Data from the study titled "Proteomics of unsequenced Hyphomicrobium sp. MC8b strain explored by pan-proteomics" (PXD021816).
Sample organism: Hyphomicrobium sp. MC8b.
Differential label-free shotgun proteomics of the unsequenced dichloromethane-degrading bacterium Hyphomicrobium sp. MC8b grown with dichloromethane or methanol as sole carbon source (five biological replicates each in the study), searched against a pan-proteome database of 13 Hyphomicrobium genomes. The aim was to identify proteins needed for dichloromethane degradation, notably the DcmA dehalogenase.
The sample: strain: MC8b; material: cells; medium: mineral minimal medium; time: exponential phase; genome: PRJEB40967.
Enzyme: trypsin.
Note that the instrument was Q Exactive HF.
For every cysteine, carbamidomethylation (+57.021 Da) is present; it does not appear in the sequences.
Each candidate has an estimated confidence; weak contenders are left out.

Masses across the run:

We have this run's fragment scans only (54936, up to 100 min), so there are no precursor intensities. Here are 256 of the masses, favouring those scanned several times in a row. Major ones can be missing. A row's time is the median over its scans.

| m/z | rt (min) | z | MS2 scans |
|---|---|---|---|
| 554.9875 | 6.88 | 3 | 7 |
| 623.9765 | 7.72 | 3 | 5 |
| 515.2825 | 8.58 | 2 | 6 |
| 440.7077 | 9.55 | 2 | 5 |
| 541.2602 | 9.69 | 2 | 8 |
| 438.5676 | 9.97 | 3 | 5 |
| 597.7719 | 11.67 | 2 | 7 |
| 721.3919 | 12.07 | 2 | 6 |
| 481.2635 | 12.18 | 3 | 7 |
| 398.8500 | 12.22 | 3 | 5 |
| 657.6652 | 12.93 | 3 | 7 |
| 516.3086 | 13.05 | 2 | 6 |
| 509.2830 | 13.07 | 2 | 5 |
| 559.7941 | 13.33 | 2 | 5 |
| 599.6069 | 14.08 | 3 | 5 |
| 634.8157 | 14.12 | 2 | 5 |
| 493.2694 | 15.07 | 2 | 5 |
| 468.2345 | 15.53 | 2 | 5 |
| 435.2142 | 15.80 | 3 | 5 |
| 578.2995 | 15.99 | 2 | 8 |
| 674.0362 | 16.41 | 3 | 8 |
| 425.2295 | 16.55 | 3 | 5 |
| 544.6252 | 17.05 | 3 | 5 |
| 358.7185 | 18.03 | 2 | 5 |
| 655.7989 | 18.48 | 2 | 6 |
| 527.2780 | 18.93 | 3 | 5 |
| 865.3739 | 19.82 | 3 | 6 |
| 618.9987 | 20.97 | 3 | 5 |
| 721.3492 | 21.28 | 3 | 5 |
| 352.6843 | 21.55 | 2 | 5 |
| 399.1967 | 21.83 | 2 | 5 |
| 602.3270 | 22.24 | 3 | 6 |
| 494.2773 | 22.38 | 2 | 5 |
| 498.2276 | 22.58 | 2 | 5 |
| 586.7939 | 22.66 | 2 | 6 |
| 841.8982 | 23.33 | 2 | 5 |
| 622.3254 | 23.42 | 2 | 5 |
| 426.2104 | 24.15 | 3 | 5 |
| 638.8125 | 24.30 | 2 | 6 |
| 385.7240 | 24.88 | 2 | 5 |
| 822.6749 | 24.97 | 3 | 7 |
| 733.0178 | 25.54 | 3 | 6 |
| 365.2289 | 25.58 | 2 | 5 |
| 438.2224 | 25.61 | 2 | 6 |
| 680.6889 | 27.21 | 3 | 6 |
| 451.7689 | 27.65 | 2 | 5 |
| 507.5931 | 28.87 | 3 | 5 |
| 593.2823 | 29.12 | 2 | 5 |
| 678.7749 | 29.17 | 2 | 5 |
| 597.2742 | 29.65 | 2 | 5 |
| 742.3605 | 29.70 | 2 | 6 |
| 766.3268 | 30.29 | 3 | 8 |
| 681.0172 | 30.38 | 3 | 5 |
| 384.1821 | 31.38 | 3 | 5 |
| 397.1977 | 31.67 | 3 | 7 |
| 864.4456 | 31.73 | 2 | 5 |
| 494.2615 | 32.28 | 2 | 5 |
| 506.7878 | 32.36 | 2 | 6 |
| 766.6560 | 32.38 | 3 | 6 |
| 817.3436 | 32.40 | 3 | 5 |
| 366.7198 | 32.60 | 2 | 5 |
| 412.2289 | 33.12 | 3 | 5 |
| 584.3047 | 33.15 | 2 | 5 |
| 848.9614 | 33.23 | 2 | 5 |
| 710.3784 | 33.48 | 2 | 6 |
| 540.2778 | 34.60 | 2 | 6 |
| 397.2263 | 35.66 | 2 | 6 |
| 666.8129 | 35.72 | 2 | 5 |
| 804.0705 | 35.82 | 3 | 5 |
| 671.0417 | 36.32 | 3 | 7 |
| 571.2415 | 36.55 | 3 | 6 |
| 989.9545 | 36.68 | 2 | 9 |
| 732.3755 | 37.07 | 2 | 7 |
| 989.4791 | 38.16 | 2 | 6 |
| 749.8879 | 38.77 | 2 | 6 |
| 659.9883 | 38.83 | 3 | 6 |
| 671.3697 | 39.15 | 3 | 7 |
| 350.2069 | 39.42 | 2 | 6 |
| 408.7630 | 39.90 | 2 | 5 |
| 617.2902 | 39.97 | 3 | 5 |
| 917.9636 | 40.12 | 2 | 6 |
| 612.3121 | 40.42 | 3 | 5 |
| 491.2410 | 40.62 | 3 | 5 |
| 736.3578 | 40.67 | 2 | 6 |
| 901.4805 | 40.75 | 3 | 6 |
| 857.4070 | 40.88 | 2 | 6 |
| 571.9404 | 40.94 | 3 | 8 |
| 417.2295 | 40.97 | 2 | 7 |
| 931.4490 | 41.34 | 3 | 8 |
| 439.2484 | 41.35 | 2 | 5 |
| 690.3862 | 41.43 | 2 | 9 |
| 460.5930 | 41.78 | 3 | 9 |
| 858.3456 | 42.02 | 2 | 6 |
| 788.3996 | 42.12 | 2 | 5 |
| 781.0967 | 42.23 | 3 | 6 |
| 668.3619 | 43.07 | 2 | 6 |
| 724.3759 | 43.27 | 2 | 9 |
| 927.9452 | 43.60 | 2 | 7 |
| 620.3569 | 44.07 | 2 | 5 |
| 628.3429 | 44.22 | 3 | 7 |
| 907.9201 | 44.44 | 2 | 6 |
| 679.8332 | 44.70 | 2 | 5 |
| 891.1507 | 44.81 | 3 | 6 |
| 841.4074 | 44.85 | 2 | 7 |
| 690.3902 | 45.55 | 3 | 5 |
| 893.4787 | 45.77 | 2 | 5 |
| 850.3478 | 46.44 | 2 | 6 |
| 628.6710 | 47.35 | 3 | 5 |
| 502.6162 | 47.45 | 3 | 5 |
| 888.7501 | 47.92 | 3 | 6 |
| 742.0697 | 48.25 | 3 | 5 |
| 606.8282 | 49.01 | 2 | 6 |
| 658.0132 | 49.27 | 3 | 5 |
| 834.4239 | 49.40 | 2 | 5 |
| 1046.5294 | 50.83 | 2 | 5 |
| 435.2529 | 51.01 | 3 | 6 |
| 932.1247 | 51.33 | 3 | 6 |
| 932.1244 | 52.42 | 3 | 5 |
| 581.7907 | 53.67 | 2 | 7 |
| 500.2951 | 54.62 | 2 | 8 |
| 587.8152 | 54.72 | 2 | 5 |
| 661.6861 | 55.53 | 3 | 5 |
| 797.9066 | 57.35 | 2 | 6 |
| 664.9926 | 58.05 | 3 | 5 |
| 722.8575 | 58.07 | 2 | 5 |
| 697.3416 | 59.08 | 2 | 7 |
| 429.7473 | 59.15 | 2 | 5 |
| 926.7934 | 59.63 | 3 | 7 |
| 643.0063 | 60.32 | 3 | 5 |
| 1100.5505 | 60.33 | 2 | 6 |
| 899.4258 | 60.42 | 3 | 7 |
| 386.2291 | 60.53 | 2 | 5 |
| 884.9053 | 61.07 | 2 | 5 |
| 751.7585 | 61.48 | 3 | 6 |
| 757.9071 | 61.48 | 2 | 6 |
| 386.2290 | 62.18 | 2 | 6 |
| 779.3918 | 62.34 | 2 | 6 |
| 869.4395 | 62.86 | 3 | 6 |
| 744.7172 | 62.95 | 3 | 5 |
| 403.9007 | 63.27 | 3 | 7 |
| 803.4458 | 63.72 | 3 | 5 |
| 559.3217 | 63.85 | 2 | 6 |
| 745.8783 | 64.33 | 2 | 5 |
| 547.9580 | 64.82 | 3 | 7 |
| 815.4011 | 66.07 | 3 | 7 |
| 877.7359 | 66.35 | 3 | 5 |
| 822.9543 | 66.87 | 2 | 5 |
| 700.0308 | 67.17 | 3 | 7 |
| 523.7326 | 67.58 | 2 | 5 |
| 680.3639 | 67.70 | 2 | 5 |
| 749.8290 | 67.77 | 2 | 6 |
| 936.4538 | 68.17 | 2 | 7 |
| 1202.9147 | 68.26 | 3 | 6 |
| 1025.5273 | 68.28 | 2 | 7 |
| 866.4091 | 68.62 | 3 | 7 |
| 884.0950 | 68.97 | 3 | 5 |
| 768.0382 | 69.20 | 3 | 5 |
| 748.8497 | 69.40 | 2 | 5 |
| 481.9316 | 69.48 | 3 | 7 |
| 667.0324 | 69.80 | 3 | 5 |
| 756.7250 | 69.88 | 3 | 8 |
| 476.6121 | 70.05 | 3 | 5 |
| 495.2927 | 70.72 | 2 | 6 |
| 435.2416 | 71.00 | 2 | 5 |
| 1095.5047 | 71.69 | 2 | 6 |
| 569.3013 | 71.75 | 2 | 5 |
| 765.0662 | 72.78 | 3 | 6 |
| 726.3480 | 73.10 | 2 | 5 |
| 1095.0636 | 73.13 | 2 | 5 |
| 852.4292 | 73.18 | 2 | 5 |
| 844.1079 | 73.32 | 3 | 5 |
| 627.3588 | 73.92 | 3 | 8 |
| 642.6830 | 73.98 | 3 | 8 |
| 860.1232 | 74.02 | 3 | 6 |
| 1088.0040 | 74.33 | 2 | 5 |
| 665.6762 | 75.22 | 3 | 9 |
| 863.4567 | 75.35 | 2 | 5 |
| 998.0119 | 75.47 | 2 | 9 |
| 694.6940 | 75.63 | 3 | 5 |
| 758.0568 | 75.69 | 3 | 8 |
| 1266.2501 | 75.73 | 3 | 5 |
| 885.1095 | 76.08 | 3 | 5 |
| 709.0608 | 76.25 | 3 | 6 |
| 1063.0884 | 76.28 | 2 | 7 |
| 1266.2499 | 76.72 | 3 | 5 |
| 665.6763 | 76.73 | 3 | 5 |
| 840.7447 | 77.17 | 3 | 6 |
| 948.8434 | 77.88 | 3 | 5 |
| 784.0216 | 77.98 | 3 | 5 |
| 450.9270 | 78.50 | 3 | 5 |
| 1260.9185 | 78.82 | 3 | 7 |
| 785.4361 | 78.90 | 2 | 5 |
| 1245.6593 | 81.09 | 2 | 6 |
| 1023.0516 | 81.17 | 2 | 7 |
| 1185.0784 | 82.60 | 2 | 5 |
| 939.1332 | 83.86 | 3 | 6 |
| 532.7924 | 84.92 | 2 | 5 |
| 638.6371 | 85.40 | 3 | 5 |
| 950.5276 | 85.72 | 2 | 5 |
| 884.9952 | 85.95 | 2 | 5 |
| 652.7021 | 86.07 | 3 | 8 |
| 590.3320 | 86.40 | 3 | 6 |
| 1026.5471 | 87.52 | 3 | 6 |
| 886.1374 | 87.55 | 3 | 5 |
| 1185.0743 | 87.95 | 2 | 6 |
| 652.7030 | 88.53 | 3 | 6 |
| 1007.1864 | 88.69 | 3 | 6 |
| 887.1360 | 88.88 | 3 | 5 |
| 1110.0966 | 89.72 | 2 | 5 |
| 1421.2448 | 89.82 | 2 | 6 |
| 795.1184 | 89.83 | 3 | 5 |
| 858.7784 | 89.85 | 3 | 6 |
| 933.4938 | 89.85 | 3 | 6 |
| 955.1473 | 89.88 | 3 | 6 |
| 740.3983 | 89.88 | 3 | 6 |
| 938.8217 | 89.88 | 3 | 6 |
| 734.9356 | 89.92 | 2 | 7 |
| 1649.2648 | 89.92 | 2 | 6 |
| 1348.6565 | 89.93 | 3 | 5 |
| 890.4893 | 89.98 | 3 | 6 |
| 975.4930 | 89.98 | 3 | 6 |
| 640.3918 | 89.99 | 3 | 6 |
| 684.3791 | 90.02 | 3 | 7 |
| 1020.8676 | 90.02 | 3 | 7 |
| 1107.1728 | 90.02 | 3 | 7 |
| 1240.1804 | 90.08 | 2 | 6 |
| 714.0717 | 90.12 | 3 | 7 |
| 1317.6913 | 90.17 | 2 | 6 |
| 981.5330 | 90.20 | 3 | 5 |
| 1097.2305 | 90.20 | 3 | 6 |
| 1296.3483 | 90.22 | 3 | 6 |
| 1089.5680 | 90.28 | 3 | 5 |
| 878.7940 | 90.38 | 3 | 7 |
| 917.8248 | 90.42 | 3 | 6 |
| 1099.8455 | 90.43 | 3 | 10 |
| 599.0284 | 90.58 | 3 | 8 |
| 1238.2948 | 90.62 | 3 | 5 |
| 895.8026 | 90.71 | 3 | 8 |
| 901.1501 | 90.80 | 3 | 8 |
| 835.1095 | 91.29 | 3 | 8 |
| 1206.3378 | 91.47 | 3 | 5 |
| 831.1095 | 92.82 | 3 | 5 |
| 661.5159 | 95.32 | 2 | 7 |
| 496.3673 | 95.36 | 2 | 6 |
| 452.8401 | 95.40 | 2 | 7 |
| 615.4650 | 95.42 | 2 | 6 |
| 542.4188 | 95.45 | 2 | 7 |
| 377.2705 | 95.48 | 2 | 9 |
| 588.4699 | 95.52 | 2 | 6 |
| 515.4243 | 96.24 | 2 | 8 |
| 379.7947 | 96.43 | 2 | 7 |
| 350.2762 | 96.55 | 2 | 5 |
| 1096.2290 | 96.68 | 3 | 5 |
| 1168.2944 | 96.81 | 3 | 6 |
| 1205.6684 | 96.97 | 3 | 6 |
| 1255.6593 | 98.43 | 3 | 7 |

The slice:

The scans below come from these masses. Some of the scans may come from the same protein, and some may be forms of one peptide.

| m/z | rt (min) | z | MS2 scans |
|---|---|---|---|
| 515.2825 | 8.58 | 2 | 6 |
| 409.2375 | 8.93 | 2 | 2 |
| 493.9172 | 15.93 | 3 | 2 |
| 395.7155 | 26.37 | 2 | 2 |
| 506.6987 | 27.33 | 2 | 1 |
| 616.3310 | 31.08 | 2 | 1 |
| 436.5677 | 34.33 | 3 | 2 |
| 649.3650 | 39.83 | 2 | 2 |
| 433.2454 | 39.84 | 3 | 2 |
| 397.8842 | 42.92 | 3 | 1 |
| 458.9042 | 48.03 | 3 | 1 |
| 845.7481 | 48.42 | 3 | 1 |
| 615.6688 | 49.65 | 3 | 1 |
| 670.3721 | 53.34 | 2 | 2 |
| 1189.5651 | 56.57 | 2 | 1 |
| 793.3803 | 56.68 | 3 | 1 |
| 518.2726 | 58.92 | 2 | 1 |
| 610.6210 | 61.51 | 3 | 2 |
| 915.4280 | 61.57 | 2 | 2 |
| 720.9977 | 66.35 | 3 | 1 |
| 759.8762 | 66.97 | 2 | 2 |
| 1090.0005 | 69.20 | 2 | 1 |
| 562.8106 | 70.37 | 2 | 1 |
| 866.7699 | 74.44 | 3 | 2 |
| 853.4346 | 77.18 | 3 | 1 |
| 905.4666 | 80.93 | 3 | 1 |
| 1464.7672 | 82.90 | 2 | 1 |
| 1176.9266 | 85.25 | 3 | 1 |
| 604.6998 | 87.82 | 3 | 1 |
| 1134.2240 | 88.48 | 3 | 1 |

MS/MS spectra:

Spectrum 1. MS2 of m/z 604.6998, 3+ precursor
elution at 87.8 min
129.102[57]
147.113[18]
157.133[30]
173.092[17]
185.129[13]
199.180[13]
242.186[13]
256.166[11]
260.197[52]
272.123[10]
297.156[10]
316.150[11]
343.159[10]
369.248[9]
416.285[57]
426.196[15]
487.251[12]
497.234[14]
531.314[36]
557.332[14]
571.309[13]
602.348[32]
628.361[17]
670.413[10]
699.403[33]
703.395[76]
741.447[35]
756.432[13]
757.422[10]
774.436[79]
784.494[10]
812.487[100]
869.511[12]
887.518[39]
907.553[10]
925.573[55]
Assignments: 812.487 = b8; 774.436 = y8; 703.395 = y7; 129.102 = y1-H2O; 416.285 = y4; 925.573 = b9; 260.197 = y2; 887.518 = y9; 531.314 = y5; 741.447 = b7; 602.348 = y6; 157.133 = int. LA-CO; 147.113 = y1; 173.092 = int. AT; 557.332 = b5; 185.129 = int. LA; 756.432 = y8-H2O; 242.186 = b2; 869.511 = y9-H2O; 316.150 = int. SDL; 256.166 = int. LAA; 784.494 = a8; 670.413 = b6; 907.553 = b9-H2O; 272.123 = int. DGV; 343.159 = int. ADGV; 369.248 = int. LLAA
Putative peptide: LKSDLLAALLATADGVLK
How sure: firm

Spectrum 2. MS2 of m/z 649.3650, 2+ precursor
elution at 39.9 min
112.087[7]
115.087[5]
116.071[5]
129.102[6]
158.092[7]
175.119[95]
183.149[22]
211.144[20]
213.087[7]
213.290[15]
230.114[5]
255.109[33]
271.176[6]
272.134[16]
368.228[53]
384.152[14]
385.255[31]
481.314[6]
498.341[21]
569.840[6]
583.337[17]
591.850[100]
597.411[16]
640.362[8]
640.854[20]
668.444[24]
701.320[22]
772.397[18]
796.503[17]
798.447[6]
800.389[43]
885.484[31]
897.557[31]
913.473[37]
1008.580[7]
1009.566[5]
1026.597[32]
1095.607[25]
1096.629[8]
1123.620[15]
Assignments: 591.850 = y10++; 175.119 = y1; 368.228 = y3-NH3; 800.389 = b7; 913.473 = b8; 255.109 = b2-NH3; 1026.597 = y9; 885.484 = a8; 385.255 = y3; 897.557 = y8; 1095.607 = a10; 668.444 = y6; 701.320 = b6; 183.149 = int. LP-CO; 498.341 = y4; 640.854 = precursor-NH3++; 211.144 = int. LP; 772.397 = a7; 796.503 = y7; 583.337 = y10-NH3++; 597.411 = y5; 272.134 = b2; 1123.620 = b10; 384.152 = b3-NH3; 640.362 = precursor-H2O++; 112.087 = imm. R-NH3; 1008.580 = y9-H2O; 158.092 = y1-NH3; 271.176 = y2-NH3; 481.314 = y4-NH3; 230.114 = int. TQ; 1009.566 = y9-NH3
Putative peptide: DRETQAVLPLR
How sure: firm

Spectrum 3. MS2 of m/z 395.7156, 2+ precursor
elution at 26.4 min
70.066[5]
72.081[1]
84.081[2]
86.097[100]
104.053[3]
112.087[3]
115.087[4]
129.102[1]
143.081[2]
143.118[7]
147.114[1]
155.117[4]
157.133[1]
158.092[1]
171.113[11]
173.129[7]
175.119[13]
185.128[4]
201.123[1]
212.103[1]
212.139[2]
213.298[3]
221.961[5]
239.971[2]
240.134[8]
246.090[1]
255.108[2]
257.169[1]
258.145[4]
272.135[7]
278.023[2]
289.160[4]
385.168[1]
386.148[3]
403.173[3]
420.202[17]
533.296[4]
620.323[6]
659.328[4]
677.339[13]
Assignments: 86.097 = imm. L/I; 420.202 = y3; 677.339 = y6; 175.119 = y1; 171.113 = b2; 240.134 = b3-H2O; 173.129 = int. SI-CO; 143.118 = a2; 272.135 = y2-NH3; 620.323 = y5; 289.160 = y2; 258.145 = b3; 659.328 = y6-H2O; 104.053 = imm. M; 112.087 = imm. R-NH3; 403.173 = y3-NH3; 158.092 = y1-NH3; 246.090 = int. MN; 201.123 = int. SI
Putative peptide: LGSIMNR
How sure: firm

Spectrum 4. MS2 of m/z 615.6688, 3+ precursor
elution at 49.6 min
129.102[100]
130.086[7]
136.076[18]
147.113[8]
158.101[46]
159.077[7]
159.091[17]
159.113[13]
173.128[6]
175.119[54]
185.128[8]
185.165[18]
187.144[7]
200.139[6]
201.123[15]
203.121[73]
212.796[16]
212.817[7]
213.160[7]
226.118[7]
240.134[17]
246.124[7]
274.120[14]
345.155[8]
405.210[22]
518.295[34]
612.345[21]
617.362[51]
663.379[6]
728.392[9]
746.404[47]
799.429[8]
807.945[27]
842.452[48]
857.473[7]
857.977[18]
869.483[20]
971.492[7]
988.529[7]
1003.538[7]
Assignments: 203.121 = a2; 175.119 = y1; 617.362 = y5; 842.452 = b7; 746.404 = y6; 518.295 = y4; 807.945 = y13++; 405.210 = y3; 185.165 = int. VL-CO; 728.392 = y6-H2O; 345.155 = b3; 799.429 = y13-NH3++; 213.160 = int. VL; 1003.538 = y8; 857.473 = y14++; 971.492 = b8
Putative peptide: MVNLRLDEKEVLTER
How sure: firm

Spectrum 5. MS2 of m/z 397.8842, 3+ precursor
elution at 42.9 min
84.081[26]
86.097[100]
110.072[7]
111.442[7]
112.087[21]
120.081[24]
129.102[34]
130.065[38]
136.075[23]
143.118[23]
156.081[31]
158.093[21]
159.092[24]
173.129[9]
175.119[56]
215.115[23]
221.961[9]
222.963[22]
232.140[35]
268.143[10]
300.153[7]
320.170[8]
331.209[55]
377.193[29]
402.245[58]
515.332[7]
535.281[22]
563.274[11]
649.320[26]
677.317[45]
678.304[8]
Assignments: 86.097 = imm. L/I; 402.245 = y4; 175.119 = y1; 331.209 = y3; 677.317 = b5; 232.140 = y2; 377.193 = b3; 649.320 = a5; 159.092 = imm. W; 136.075 = imm. Y; 215.115 = y2-NH3; 535.281 = a4; 158.093 = y1-NH3; 112.087 = imm. R-NH3; 563.274 = b4; 320.170 = b2; 515.332 = y5
Putative peptide: RYGWNLAVGR
How sure: firm

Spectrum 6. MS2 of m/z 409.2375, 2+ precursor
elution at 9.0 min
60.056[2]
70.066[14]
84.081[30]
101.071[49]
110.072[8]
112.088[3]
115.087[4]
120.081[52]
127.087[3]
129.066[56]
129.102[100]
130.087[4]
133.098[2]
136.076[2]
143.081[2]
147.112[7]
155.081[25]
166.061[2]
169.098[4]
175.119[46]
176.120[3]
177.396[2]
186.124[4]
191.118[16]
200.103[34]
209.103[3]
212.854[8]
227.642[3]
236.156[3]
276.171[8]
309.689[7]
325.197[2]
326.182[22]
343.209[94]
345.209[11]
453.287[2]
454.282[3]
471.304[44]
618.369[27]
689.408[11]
Assignments: 343.209 = y3; 129.066 = b2; 120.081 = imm. F; 101.071 = a2; 175.119 = y1; 471.304 = y4; 200.103 = b3; 84.081 = imm. K-NH3; 618.369 = y5; 326.182 = y3-NH3; 70.066 = imm. P; 689.408 = y6; 345.209 = y6++; 276.171 = int. FK; 309.689 = y5++; 115.087 = int. AA-CO; 169.098 = int. PA; 227.642 = y4-NH3++; 454.282 = y4-NH3; 236.156 = y4++; 112.088 = imm. R-NH3; 176.120 = y1 isotope; 143.081 = int. AA; 325.197 = y3-H2O
Putative peptide: GAAFKPAR
How sure: firm

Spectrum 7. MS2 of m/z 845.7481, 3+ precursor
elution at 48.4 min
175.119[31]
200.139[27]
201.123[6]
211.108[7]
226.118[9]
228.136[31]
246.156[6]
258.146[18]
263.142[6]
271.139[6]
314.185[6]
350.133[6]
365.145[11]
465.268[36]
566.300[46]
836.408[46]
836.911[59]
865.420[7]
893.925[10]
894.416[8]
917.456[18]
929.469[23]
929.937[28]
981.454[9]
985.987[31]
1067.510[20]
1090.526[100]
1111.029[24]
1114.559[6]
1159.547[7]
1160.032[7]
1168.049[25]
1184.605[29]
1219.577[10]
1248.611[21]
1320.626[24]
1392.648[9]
Assignments: 836.911 = y14++ isotope; 566.300 = y10++; 836.408 = y14++; 465.268 = y8++; 175.119 = y1; 985.987 = y17++; 200.139 = b2; 1168.049 = y20++; 1111.029 = y19++; 1067.510 = y18++; 365.145 = int. NSY; 893.925 = y15++; 1392.648 = y12-NH3; 1159.547 = y20-NH3++; 314.185 = b3; 1114.559 = y10-NH3; 350.133 = int. ADY
Putative peptide: AKNSYLADYVYDSDNQATLARR selected as M+1
How sure: good

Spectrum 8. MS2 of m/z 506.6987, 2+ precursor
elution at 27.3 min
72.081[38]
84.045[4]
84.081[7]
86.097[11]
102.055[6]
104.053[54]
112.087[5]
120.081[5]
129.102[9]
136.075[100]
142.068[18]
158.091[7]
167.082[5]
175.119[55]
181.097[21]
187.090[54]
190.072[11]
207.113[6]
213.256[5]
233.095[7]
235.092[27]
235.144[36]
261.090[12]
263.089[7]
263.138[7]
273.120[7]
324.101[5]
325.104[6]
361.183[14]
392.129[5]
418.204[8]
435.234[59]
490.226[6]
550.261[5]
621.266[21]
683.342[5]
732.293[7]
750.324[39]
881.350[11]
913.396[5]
Assignments: 175.119 = y1; 104.053 = imm. M; 235.092 = a2; 621.266 = y5; 361.183 = y3; 881.350 = y7; 158.091 = y1-NH3; 273.120 = y2-NH3; 263.089 = b2; 732.293 = y6-H2O; 490.226 = y4; 102.055 = imm. E; 392.129 = b3; 112.087 = imm. R-NH3; 84.045 = imm. E-H2O
Putative peptide: MMEMEADR
How sure: firm

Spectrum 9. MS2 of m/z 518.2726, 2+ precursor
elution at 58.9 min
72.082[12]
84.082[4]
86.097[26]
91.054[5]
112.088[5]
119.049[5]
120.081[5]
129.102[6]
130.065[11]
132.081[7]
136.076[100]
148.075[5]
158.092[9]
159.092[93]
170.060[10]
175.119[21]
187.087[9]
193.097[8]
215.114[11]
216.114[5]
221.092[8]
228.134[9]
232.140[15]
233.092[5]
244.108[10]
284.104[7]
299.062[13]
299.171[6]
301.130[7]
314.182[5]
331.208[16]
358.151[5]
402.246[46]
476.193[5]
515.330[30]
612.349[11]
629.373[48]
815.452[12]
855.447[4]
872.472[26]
Relative to scan 5, the neutral mass is about 156.10 Da lighter. Shared peaks include scan 5's y1, y2, y3, y4 and y5. Moved by the same mass: scan 5's b3 to 221.092 (b2 here).
Assignments: 136.076 = imm. Y; 159.092 = imm. W; 629.373 = y6; 402.246 = y4; 515.330 = y5; 872.472 = y8; 86.097 = imm. L/I; 175.119 = y1; 331.208 = y3; 232.140 = y2; 815.452 = y7; 72.082 = imm. V; 612.349 = y6-NH3; 215.114 = y2-NH3; 244.108 = int. GW; 158.092 = y1-NH3; 228.134 = int. NL; 193.097 = a2; 221.092 = b2; 301.130 = int. WN; 299.171 = int. NLA; 216.114 = int. GW-CO; 112.088 = imm. R-NH3; 358.151 = int. GWN; 314.182 = y3-NH3; 855.447 = y8-NH3
Putative peptide: YGWNLAVGR
How sure: firm

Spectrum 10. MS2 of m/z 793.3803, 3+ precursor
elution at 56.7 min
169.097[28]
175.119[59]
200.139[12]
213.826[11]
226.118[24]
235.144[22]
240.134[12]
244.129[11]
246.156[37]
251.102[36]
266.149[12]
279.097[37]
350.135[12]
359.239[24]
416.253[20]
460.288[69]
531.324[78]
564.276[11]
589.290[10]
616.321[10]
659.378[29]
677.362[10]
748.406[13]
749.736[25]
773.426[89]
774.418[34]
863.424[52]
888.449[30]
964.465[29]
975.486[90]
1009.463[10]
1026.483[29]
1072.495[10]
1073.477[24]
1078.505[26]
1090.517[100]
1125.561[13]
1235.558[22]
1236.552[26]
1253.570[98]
Assignments: 1090.517 = y10; 1253.570 = y11; 975.486 = y9; 773.426 = y7; 531.324 = y5; 460.288 = y4; 175.119 = y1; 863.424 = b8; 279.097 = int. DY; 246.156 = y2; 251.102 = int. SY; 888.449 = y8; 659.378 = y6; 1026.483 = b9; 1236.552 = y11-NH3; 1073.477 = y10-NH3; 359.239 = y3; 1235.558 = y11-H2O; 748.406 = b7; 1125.561 = b10; 350.135 = int. ADY; 200.139 = b2; 564.276 = b5; 1072.495 = y10-H2O; 1009.463 = b9-NH3; 677.362 = b6
Putative peptide: AKNSYLADYVYDSDNQATLAR
How sure: firm

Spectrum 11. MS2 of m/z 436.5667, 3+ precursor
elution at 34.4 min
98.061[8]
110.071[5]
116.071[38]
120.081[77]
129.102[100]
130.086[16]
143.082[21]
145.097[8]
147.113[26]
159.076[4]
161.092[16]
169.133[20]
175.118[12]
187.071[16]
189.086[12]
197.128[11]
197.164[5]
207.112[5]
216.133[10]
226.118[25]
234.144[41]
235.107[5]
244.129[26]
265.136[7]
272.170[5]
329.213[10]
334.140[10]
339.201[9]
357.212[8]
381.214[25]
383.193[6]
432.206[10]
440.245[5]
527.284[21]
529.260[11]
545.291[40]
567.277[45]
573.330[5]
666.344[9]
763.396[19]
Assignments: 129.102 = y1-H2O; 120.081 = imm. F; 567.277 = y5; 234.144 = y2; 545.291 = b5; 244.129 = int. DK; 147.113 = y1; 381.214 = y3; 527.284 = b5-H2O; 169.133 = int. PV-CO; 763.396 = y7; 130.086 = y1-NH3; 161.092 = a2; 187.071 = int. GE; 189.086 = b2; 197.128 = int. PV; 529.260 = b10-NH3++; 432.206 = b4; 334.140 = int. GEF; 216.133 = y2-H2O; 666.344 = y6; 357.212 = int. DKI; 383.193 = int. PVGE; 235.107 = int. FS; 207.112 = int. FS-CO; 159.076 = int. GE-CO
Putative peptide: STDKIPVGEFSK
How sure: firm

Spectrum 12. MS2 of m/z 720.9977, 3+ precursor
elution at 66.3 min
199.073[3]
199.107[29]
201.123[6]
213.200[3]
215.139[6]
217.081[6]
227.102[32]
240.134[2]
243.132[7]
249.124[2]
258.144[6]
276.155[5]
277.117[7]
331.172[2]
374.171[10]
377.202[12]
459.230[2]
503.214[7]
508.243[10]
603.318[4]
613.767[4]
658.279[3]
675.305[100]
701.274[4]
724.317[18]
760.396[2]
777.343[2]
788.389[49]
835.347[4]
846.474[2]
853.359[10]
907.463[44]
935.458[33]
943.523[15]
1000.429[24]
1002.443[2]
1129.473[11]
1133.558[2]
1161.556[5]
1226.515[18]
Assignments: none
Putative peptide: unknown

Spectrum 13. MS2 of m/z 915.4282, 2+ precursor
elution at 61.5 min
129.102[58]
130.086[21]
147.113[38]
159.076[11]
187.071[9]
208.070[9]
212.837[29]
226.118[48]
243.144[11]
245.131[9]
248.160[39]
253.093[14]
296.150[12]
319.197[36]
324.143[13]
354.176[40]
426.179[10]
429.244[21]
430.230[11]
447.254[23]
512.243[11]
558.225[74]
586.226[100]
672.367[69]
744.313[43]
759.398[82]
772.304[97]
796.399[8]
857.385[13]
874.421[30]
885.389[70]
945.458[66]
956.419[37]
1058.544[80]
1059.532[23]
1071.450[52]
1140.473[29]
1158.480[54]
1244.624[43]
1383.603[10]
Assignments: 586.226 = b5; 772.304 = b6; 759.398 = y7; 1058.544 = y10; 558.225 = a5; 885.389 = b7; 672.367 = y6; 945.458 = y9; 129.102 = y1-H2O; 1158.480 = b10; 1071.450 = b9; 226.118 = int. PQ; 1244.624 = y11; 744.313 = a6; 354.176 = int. PQQ; 248.160 = y2; 147.113 = y1; 956.419 = b8; 319.197 = y3; 874.421 = y8; 1140.473 = b10-H2O; 447.254 = y4; 429.244 = y4-H2O; 130.086 = y1-NH3; 253.093 = int. DH; 324.143 = int. HW; 296.150 = int. HW-CO; 430.230 = y4-NH3; 159.076 = a2; 1383.603 = b12; 187.071 = b2
Putative peptide: DAFDHWLADSPQQATK
How sure: firm

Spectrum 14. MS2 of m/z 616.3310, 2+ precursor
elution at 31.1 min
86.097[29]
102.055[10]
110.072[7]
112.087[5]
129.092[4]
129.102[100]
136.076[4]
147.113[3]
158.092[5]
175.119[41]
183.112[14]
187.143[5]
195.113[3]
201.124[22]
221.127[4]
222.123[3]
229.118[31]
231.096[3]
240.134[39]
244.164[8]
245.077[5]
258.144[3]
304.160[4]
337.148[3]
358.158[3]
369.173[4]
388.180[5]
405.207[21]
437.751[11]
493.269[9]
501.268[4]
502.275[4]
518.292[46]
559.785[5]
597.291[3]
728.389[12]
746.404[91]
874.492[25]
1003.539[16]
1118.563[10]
Against scan 4, the neutral mass is about 613.34 Da lighter. Recurring here: that scan's y1, y3, y4, y6 and y8. Shifted by that mass: scan 4's b7 to 229.118 (b2 here), b8 to 358.158 (b3 here).
Assignments: 746.404 = y6; 518.292 = y4; 175.119 = y1; 240.134 = int. EK-H2O; 229.118 = b2; 86.097 = imm. L/I; 874.492 = y7; 201.124 = a2; 405.207 = y3; 1003.539 = y8; 728.389 = y6-H2O; 437.751 = y7++; 102.055 = imm. E; 1118.563 = y9; 493.269 = y8-H2O++; 559.785 = y9++; 112.087 = imm. R-NH3; 158.092 = y1-NH3; 245.077 = int. DE; 388.180 = y3-NH3; 502.275 = y8++; 304.160 = y2; 501.268 = y4-NH3; 258.144 = int. EK; 231.096 = int. TE; 358.158 = b3; 597.291 = b5-H2O
Putative peptide: LDEKEVLTER
How sure: firm

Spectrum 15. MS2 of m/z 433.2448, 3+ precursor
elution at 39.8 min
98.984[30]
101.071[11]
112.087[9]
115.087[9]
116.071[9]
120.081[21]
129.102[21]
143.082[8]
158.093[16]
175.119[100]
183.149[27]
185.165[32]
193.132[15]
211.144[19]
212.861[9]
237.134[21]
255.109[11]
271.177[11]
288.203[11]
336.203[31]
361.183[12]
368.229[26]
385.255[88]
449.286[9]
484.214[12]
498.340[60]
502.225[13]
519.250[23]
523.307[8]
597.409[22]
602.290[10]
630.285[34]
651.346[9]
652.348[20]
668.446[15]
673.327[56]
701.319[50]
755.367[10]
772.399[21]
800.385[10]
Same neutral mass as scan 2, at another charge and at about the same time. Shared peaks include that scan's b6, b7, y1, y3, y4, y5 and y6.
Assignments: 175.119 = y1; 385.255 = y3; 498.340 = y4; 673.327 = a6; 701.319 = b6; 630.285 = b5; 183.149 = int. LP-CO; 368.229 = y3-NH3; 597.409 = y5; 772.399 = a7; 211.144 = int. LP; 158.093 = y1-NH3; 668.446 = y6; 193.132 = y3++; 502.225 = b4; 484.214 = b4-H2O; 271.177 = y2-NH3; 288.203 = y2; 101.071 = imm. Q; 255.109 = b2-NH3; 602.290 = a5; 800.385 = b7; 112.087 = imm. R-NH3
Putative peptide: DRETQAVLPLR
How sure: firm

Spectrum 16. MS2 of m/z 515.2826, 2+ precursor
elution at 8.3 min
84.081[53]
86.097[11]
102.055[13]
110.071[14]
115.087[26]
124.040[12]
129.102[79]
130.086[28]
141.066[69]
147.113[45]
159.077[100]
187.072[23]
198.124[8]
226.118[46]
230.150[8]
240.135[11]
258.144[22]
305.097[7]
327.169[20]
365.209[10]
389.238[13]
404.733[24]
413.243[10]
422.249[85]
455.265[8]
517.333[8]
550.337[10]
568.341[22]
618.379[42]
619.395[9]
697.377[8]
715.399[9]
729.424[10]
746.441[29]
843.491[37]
Assignments: 159.077 = a2; 422.249 = y7++; 129.102 = y1-H2O; 84.081 = imm. K-NH3; 226.118 = int. PQ; 147.113 = y1; 618.379 = y5; 843.491 = y7; 746.441 = y6; 130.086 = y1-NH3; 187.072 = b2; 258.144 = y2-H2O; 568.341 = int. PQTKL; 389.238 = y3; 102.055 = imm. E; 86.097 = imm. L/I; 365.209 = y6-NH3++; 413.243 = y7-H2O++; 729.424 = y6-NH3; 517.333 = y4; 230.150 = int. TK; 198.124 = int. PQ-CO
Putative peptide: GEPQTKLEK
How sure: firm

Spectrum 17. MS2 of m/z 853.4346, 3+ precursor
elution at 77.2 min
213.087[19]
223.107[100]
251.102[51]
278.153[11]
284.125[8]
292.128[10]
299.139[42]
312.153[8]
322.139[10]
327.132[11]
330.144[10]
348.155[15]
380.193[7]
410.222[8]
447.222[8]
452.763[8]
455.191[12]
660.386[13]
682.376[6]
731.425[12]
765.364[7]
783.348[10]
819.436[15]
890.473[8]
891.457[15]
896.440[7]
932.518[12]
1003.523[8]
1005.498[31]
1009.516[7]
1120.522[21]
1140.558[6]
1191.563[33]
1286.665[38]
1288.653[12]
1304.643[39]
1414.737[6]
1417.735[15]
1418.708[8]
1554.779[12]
Assignments: 299.139 = a2; 1286.665 = y12; 455.191 = b3; 932.518 = y8; 278.153 = y2; 327.132 = b2
Putative peptide: YYQAPSYVTAKPGEAEALDILMK
How sure: good
Likely co-fragmented peptide: SYAPDVKLEHILADNCAMQLIR, charge 3, m/z 853.10; its peaks: 251.102 = b2; 322.139 = b3; 660.386 = y5; 731.425 = y6; 891.457 = y7; 1005.498 = y8; 1120.522 = y9; 1140.558 = b10; 1191.563 = y10; 1304.643 = y11; 1417.735 = y12; 1554.779 = y13

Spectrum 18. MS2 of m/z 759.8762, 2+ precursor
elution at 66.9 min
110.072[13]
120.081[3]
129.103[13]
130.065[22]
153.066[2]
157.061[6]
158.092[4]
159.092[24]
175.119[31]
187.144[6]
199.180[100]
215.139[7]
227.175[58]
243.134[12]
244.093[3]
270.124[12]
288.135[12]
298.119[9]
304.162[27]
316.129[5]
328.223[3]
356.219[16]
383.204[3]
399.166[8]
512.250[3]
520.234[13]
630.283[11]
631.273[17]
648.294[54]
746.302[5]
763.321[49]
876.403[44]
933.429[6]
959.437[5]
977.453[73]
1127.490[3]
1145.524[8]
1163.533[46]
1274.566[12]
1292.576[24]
Assignments: 199.180 = a2; 977.453 = y8; 227.175 = b2; 648.294 = y5; 763.321 = y6; 1163.533 = y9; 876.403 = y7; 175.119 = y1; 304.162 = y2; 159.092 = imm. W; 1292.576 = y10; 631.273 = y5-NH3; 356.219 = b3; 520.234 = y4; 1274.566 = y10-H2O; 243.134 = int. LE; 288.135 = int. WT; 270.124 = int. WT-H2O; 630.283 = y5-H2O; 298.119 = int. EW-H2O; 1145.524 = y9-H2O; 215.139 = int. TI; 187.144 = int. TI-CO; 746.302 = y6-NH3; 959.437 = y8-H2O; 316.129 = int. EW; 158.092 = y1-NH3; 328.223 = a3; 244.093 = int. DQ
Putative peptide: LLEWTIDQSEER
How sure: firm

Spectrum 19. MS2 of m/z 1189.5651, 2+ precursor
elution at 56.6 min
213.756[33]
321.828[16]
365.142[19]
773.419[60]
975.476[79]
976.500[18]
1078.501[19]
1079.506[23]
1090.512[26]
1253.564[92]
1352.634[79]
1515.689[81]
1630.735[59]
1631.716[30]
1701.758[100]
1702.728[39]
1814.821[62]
Same neutral mass as scan 10, in a different charge state and at about the same time. The peaks in common include scan 10's y7, y9, y10 and y11.
Assignments: 1701.758 = y15; 1253.564 = y11; 1515.689 = y13; 1352.634 = y12; 975.476 = y9; 1814.821 = y16; 773.419 = y7; 1630.735 = y14; 1702.728 = b15-NH3; 1090.512 = y10; 365.142 = int. NSY
Putative peptide: AKNSYLADYVYDSDNQATLAR
How sure: good

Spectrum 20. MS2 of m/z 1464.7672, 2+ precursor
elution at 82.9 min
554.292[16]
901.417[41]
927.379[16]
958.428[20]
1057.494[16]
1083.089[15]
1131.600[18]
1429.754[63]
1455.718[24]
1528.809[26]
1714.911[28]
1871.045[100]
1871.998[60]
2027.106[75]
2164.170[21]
Assignments: 1871.045 = y18; 2027.106 = y20; 1429.754 = y13; 901.417 = b9; 1714.911 = y16; 1528.809 = y14; 1455.718 = precursor-NH3++; 2164.170 = y21; 958.428 = b10; 1131.600 = y10; 1057.494 = b11
Putative peptide: AYNTSGGLHGVGVSVVNALSETLEVQVAR selected as M+1
How sure: good

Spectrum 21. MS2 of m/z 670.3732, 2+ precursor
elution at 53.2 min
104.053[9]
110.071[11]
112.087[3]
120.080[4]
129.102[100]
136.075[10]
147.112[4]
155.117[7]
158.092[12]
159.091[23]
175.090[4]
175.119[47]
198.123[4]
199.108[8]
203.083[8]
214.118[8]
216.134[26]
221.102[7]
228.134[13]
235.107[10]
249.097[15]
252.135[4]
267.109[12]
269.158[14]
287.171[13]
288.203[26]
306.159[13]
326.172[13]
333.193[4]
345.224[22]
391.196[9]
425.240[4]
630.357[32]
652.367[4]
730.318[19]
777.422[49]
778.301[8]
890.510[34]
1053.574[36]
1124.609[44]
Assignments: 777.422 = y7; 175.119 = y1; 1124.609 = y10; 1053.574 = y9; 890.510 = y8; 630.357 = y6; 288.203 = y2; 216.134 = b2; 269.158 = b3-H2O; 287.171 = b3; 158.092 = y1-NH3; 136.075 = imm. Y; 235.107 = int. AY; 199.108 = b2-NH3; 214.118 = int. GGV; 120.080 = imm. F; 198.123 = b2-H2O; 112.087 = imm. R-NH3
Putative peptide: SKAYLFGGVEIR
How sure: firm

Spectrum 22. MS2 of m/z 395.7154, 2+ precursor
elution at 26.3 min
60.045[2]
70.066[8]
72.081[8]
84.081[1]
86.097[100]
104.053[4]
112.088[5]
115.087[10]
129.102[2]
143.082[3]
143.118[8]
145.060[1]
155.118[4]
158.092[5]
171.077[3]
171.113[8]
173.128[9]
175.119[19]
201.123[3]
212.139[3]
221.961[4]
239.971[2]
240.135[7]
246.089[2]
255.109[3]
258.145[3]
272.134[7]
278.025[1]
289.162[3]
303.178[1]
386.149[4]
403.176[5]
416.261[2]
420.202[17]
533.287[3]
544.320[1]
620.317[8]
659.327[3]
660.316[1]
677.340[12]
Same precursor as scan 3 and at about the same time. The peaks in common include that scan's b2, b3, y1, y2, y3, y5 and y6.
Assignments: 86.097 = imm. L/I; 175.119 = y1; 420.202 = y3; 677.340 = y6; 173.128 = int. SI-CO; 171.113 = b2; 143.118 = a2; 620.317 = y5; 240.135 = b3-H2O; 272.134 = y2-NH3; 158.092 = y1-NH3; 403.176 = y3-NH3; 112.088 = imm. R-NH3; 104.053 = imm. M; 258.145 = b3; 533.287 = y4; 289.162 = y2; 659.327 = y6-H2O; 201.123 = int. SI; 246.089 = int. MN; 60.045 = imm. S; 145.060 = int. GS; 660.316 = y6-NH3
Putative peptide: LGSIMNR
How sure: firm

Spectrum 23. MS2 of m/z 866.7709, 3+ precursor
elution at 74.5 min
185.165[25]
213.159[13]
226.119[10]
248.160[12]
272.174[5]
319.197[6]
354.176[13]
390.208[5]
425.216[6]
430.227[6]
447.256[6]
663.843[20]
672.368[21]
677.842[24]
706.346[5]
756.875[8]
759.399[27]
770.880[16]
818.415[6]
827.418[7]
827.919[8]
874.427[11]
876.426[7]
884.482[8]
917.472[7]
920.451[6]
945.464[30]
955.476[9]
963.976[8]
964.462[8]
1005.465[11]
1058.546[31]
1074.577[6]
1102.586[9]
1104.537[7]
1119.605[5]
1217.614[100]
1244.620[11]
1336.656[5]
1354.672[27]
Compared with scan 13, this peptide measures about 768.45 Da heavier. Shared peaks include that scan's y3, y4, y6, y7, y8, y9, y10 and y11. Shifted by that mass: that scan's b5 to 1354.672 (b12 here).
Assignments: 1217.614 = b11; 1058.546 = y10; 945.464 = y9; 759.399 = y7; 1354.672 = b12; 185.165 = a2; 677.842 = b12++; 672.368 = y6; 770.880 = b13++; 213.159 = b2; 354.176 = int. PQQ; 248.160 = y2; 874.427 = y8; 1244.620 = y11; 226.119 = int. PQ; 1102.586 = b10; 827.919 = b14++ isotope; 884.482 = b8; 963.976 = b17++; 827.418 = b14++; 319.197 = y3; 818.415 = b14-H2O++; 447.256 = y4; 920.451 = b16++; 425.216 = int. PQQA; 430.227 = y4-NH3; 1336.656 = b12-H2O
Putative peptide: IVETAVRDAFDHWLADSPQQATK
How sure: firm

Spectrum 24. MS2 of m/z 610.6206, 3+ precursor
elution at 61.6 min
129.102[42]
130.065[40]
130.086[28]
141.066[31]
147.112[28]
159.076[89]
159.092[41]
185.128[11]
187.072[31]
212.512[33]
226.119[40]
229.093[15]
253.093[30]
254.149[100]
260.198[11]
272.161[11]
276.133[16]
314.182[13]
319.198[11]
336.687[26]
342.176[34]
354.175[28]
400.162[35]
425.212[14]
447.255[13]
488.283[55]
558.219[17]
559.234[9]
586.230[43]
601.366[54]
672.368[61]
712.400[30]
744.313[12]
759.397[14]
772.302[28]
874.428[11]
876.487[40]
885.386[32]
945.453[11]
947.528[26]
The same neutral mass as scan 13, at another charge and at about the same time. Recurring here: scan 13's b7, y1, y3, y4, y6, y7, y8 and y9.
Assignments: 159.076 = a2; 672.368 = y6; 586.230 = b5; 129.102 = y1-H2O; 159.092 = imm. W; 400.162 = int. FDH; 885.386 = b7; 187.072 = b2; 147.112 = y1; 772.302 = b6; 130.086 = y1-NH3; 354.175 = int. PQQ; 336.687 = y6++; 425.212 = int. PQQA; 759.397 = y7; 447.255 = y4; 744.313 = a6; 945.453 = y9; 874.428 = y8; 319.198 = y3
Putative peptide: DAFDHWLADSPQQATK
How sure: firm

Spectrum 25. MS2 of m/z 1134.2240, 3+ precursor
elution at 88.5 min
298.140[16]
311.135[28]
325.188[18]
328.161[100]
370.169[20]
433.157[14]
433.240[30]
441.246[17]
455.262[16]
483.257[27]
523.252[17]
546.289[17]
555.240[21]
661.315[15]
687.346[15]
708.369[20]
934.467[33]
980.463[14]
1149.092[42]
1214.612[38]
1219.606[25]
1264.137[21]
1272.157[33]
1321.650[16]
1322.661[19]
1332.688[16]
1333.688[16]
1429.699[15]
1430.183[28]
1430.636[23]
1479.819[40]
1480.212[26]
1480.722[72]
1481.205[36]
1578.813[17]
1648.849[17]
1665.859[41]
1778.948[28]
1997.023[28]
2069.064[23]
Assignments: 328.161 = b3; 1480.722 = y27++ isotope; 1149.092 = y21++; 1665.859 = y14; 1214.612 = y22++; 934.467 = y8; 433.240 = y4; 1997.023 = y17; 311.135 = b3-NH3; 1778.948 = y15; 1480.212 = y27++; 1219.606 = y10; 1264.137 = y23++; 708.369 = y6; 523.252 = y9-H2O++; 441.246 = b4; 1648.849 = y14-NH3; 1578.813 = y13; 1321.650 = y24++; 1333.688 = y11 isotope; 1332.688 = y11; 1429.699 = y26++; 433.157 = int. TSED
Putative peptide: AQQITSEDVMGTAASMLSVFIREPEFQGQTK selected as M+1
How sure: good

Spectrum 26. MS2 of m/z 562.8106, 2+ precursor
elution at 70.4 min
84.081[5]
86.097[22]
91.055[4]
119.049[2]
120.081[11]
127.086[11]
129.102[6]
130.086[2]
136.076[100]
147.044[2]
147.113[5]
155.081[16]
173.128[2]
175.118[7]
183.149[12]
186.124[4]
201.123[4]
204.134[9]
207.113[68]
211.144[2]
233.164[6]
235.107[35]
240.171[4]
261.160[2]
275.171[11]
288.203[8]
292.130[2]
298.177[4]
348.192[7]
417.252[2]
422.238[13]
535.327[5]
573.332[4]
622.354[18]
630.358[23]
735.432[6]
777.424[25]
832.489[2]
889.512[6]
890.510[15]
Relative to scan 21, the neutral mass is about 215.13 Da lighter. Recurring here: scan 21's y1, y2, y6, y7 and y8.
Assignments: 136.076 = imm. Y; 207.113 = a2; 235.107 = b2; 777.424 = y7; 630.358 = y6; 86.097 = imm. L/I; 890.510 = y8; 120.081 = imm. F; 288.203 = y2; 175.118 = y1; 348.192 = b3; 233.164 = int. LF-CO; 573.332 = y5; 261.160 = int. LF; 417.252 = y3
Putative peptide: AYLFGGVEIR
How sure: firm

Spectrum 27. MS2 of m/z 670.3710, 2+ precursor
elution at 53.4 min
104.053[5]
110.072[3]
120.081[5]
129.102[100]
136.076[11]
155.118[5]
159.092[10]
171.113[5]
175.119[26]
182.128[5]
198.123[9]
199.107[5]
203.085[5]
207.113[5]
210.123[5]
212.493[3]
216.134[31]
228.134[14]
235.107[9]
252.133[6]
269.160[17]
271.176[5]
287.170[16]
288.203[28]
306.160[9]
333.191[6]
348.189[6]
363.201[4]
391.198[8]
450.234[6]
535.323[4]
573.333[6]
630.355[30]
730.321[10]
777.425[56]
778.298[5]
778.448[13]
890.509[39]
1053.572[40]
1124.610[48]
Same precursor as scan 21 and at about the same time. The peaks in common include that scan's b3, y1, y2, y6, y7, y8, y9 and y10.
Assignments: 777.425 = y7; 1124.610 = y10; 1053.572 = y9; 890.509 = y8; 216.134 = b2; 630.355 = y6; 288.203 = y2; 175.119 = y1; 269.160 = b3-H2O; 287.170 = b3; 136.076 = imm. Y; 198.123 = b2-H2O; 235.107 = int. AY; 450.234 = b4; 573.333 = y5; 348.189 = int. AYL; 120.081 = imm. F; 271.176 = y2-NH3; 199.107 = b2-NH3; 207.113 = int. AY-CO; 363.201 = int. KAY
Putative peptide: SKAYLFGGVEIR
How sure: firm

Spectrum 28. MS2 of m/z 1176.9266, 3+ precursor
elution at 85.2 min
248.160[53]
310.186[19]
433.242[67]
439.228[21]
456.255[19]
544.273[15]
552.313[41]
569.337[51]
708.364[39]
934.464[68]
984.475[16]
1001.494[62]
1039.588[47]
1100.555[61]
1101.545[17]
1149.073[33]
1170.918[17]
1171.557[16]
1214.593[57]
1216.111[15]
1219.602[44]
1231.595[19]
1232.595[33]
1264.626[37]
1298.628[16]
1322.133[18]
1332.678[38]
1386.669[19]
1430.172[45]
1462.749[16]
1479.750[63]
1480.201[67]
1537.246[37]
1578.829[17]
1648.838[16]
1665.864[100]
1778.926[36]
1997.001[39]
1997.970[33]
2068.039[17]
Assignments: 1665.864 = y14; 934.464 = y8; 1480.201 = y27++; 433.242 = y4; 1479.750 = y12; 1001.494 = b9; 1100.555 = b10; 1214.593 = y22++; 248.160 = y2; 569.337 = b5; 1219.602 = y10; 552.313 = b5-NH3; 708.364 = y6; 1997.001 = y17; 1332.678 = y11; 1778.926 = y15; 1149.073 = y21++; 1232.595 = b11 isotope; 439.228 = b4-NH3; 1231.595 = b11; 456.255 = b4; 310.186 = b3-H2O; 2068.039 = y18; 1170.918 = precursor-NH3+++; 1578.829 = y13; 1462.749 = y12-NH3; 984.475 = b9-NH3; 1648.838 = y14-NH3; 544.273 = y5-NH3
Putative peptide: KAQQITSEDVMGTAASMLSVFIREPEFQGQTK selected as M+1
How sure: good

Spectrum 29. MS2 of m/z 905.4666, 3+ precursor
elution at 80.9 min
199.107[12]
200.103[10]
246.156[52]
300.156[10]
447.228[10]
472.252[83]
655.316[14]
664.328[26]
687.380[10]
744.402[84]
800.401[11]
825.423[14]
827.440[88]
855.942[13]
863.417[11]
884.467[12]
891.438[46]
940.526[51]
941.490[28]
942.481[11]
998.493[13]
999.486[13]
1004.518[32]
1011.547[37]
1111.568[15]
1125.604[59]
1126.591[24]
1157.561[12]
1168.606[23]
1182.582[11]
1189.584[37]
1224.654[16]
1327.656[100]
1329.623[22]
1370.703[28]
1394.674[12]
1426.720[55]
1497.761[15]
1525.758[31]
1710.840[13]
Assignments: 1327.656 = b13; 744.402 = y7; 472.252 = y4; 1426.720 = b14; 246.156 = y2; 1370.703 = y13-NH3; 664.328 = b13++; 1111.568 = b11; 655.316 = b13-H2O++; 998.493 = b10; 300.156 = int. IGE; 687.380 = y6
Putative peptide: VAIGEGEREGLSEVVNSLMGSKPEAR
How sure: good

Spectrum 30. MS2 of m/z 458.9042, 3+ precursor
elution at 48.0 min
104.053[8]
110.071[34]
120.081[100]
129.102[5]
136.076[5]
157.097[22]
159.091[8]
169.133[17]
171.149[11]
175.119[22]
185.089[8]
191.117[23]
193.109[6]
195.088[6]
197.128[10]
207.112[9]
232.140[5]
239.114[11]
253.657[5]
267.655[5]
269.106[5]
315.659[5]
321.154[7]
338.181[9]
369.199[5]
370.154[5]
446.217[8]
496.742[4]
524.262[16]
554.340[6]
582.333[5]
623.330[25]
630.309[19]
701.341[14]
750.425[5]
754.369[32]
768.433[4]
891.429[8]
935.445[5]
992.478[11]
Assignments: 110.071 = imm. H; 754.369 = y5; 623.330 = y4; 175.119 = y1; 157.097 = a2; 169.133 = int. PV-CO; 524.262 = y3; 239.114 = int. TH; 992.478 = y7; 197.128 = int. PV; 338.181 = y2; 159.091 = imm. W; 446.217 = y6++; 104.053 = imm. M; 185.089 = b2; 891.429 = y6; 321.154 = y2-NH3; 136.076 = imm. Y; 269.106 = int. HM; 370.154 = int. THM; 496.742 = y7++
Putative peptide: SPVVTHMVWYR
How sure: firm

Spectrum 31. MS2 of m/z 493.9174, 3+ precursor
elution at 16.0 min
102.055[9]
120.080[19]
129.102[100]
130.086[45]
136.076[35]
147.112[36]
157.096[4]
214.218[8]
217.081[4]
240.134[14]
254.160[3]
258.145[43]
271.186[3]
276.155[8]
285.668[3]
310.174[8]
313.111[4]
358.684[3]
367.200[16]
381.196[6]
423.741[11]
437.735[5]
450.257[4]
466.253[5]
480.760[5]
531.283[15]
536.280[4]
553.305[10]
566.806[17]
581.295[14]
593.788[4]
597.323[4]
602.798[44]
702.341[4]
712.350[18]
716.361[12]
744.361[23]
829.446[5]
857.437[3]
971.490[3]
Assignments: 129.102 = y1-H2O; 130.086 = y1-NH3; 602.798 = b11++; 258.145 = y2-H2O; 147.112 = y1; 136.076 = imm. Y; 744.361 = b6-NH3; 581.295 = b5-NH3; 102.055 = imm. E; 276.155 = y2; 381.196 = b6++; 437.735 = b7++; 466.253 = b8++; 217.081 = int. TD; 593.788 = b11-H2O++; 450.257 = b4-NH3; 536.280 = b10-H2O++; 857.437 = b7-NH3; 254.160 = int. RP; 971.490 = b9-NH3
Putative peptide: RRPGMYIGGTDEK
How sure: good

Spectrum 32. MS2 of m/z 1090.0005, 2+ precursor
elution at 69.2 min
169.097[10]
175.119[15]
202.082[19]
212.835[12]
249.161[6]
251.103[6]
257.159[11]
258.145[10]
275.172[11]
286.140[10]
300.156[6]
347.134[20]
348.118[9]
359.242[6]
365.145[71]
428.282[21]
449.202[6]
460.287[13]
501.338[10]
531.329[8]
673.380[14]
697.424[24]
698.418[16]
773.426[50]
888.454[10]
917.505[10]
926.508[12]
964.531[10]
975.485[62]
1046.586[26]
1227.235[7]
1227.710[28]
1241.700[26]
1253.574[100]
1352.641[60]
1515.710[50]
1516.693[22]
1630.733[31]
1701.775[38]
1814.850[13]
Relative to scan 19, the neutral mass is about 199.13 Da lighter. Recurring here: that scan's y7, y9, y11, y12, y13, y14, y15 and y16.
Assignments: 1253.574 = y11; 365.145 = b3; 975.485 = y9; 1352.641 = y12; 773.426 = y7; 1515.710 = y13; 1701.775 = y15; 1630.733 = y14; 347.134 = b3-H2O; 202.082 = b2; 175.119 = y1; 460.287 = y4; 1814.850 = y16; 888.454 = y8; 348.118 = b3-NH3; 531.329 = y5; 300.156 = int. LAD; 359.242 = y3; 251.103 = int. SY; 449.202 = int. ADYV
Putative peptide: NSYLADYVYDSDNQATLAR
How sure: firm

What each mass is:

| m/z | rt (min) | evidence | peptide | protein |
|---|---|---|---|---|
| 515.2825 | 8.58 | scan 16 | GEPQTKLEK | parE |
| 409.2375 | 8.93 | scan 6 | GAAFKPAR | a variant or close relative of parE |
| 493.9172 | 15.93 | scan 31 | RRPGMYIGGTDEK | parE |
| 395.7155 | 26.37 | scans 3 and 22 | LGSIMNR | parE |
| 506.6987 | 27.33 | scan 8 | MMEMEADR | Zinc protease (A0A1I7NLN6) |
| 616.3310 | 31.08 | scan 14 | LDEKEVLTER | Zinc protease (A0A1I7NLN6) |
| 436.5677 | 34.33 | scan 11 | STDKIPVGEFSK | Zinc protease (A0A1I7NLN6) |
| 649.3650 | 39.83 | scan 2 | DRETQAVLPLR | a variant or close relative of parE |
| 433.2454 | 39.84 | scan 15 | DRETQAVLPLR | a variant or close relative of parE |
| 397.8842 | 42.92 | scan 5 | RYGWNLAVGR | Zinc protease (A0A1I7NLN6) |
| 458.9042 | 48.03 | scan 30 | SPVVTHMVWYR | Zinc protease (A0A1I7NLN6) |
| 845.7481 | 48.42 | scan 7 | AKNSYLADYVYDSDNQATLARR selected as M+1 | Zinc protease (A0A1I7NLN6) |
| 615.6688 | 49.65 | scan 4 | MVNLRLDEKEVLTER | Zinc protease (A0A1I7NLN6) |
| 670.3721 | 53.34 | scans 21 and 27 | SKAYLFGGVEIR | parE |
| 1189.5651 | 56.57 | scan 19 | AKNSYLADYVYDSDNQATLAR | Zinc protease (A0A1I7NLN6) |
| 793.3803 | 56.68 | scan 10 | AKNSYLADYVYDSDNQATLAR | Zinc protease (A0A1I7NLN6) |
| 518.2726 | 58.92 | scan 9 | YGWNLAVGR | Zinc protease (A0A1I7NLN6) |
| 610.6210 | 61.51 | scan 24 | DAFDHWLADSPQQATK | parE |
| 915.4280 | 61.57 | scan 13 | DAFDHWLADSPQQATK | parE |
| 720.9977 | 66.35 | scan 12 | unlabelled | - |
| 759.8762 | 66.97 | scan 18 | LLEWTIDQSEER | parE |
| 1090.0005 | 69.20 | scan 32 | NSYLADYVYDSDNQATLAR | Zinc protease (A0A1I7NLN6) |
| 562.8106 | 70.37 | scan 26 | AYLFGGVEIR | parE |
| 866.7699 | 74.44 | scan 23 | IVETAVRDAFDHWLADSPQQATK | parE |
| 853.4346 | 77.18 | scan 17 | YYQAPSYVTAKPGEAEALDILMK | Zinc protease (A0A1I7NLN6) |
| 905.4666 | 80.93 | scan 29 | VAIGEGEREGLSEVVNSLMGSKPEAR | a variant or close relative of parE |
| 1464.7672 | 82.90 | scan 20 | AYNTSGGLHGVGVSVVNALSETLEVQVAR selected as M+1 | parE |
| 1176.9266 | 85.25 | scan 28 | KAQQITSEDVMGTAASMLSVFIREPEFQGQTK selected as M+1 | - |
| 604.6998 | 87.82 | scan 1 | LKSDLLAALLATADGVLK | - |
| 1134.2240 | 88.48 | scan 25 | AQQITSEDVMGTAASMLSVFIREPEFQGQTK selected as M+1 | a variant or close relative of parE |

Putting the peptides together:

- Scans 2, 3, 6, 13, 15, 16, 18, 20, 21, 22, 23, 24, 25, 26, 27, 29 and 31: 13 peptides of DNA topoisomerase 4 subunit B (parE, A0A1I7N0Q0, Hyphomicrobium facile) or of its close relatives.
- Scans 4, 5, 7, 8, 9, 10, 11, 14, 17, 19, 30 and 32: 11 peptides of Zinc protease (SAMN04488557_2613, A0A1I7NLN6, Hyphomicrobium facile). These scans cover residues 54-64, 88-99, 131-153, 281-303 and 380-410 of its 471 residues.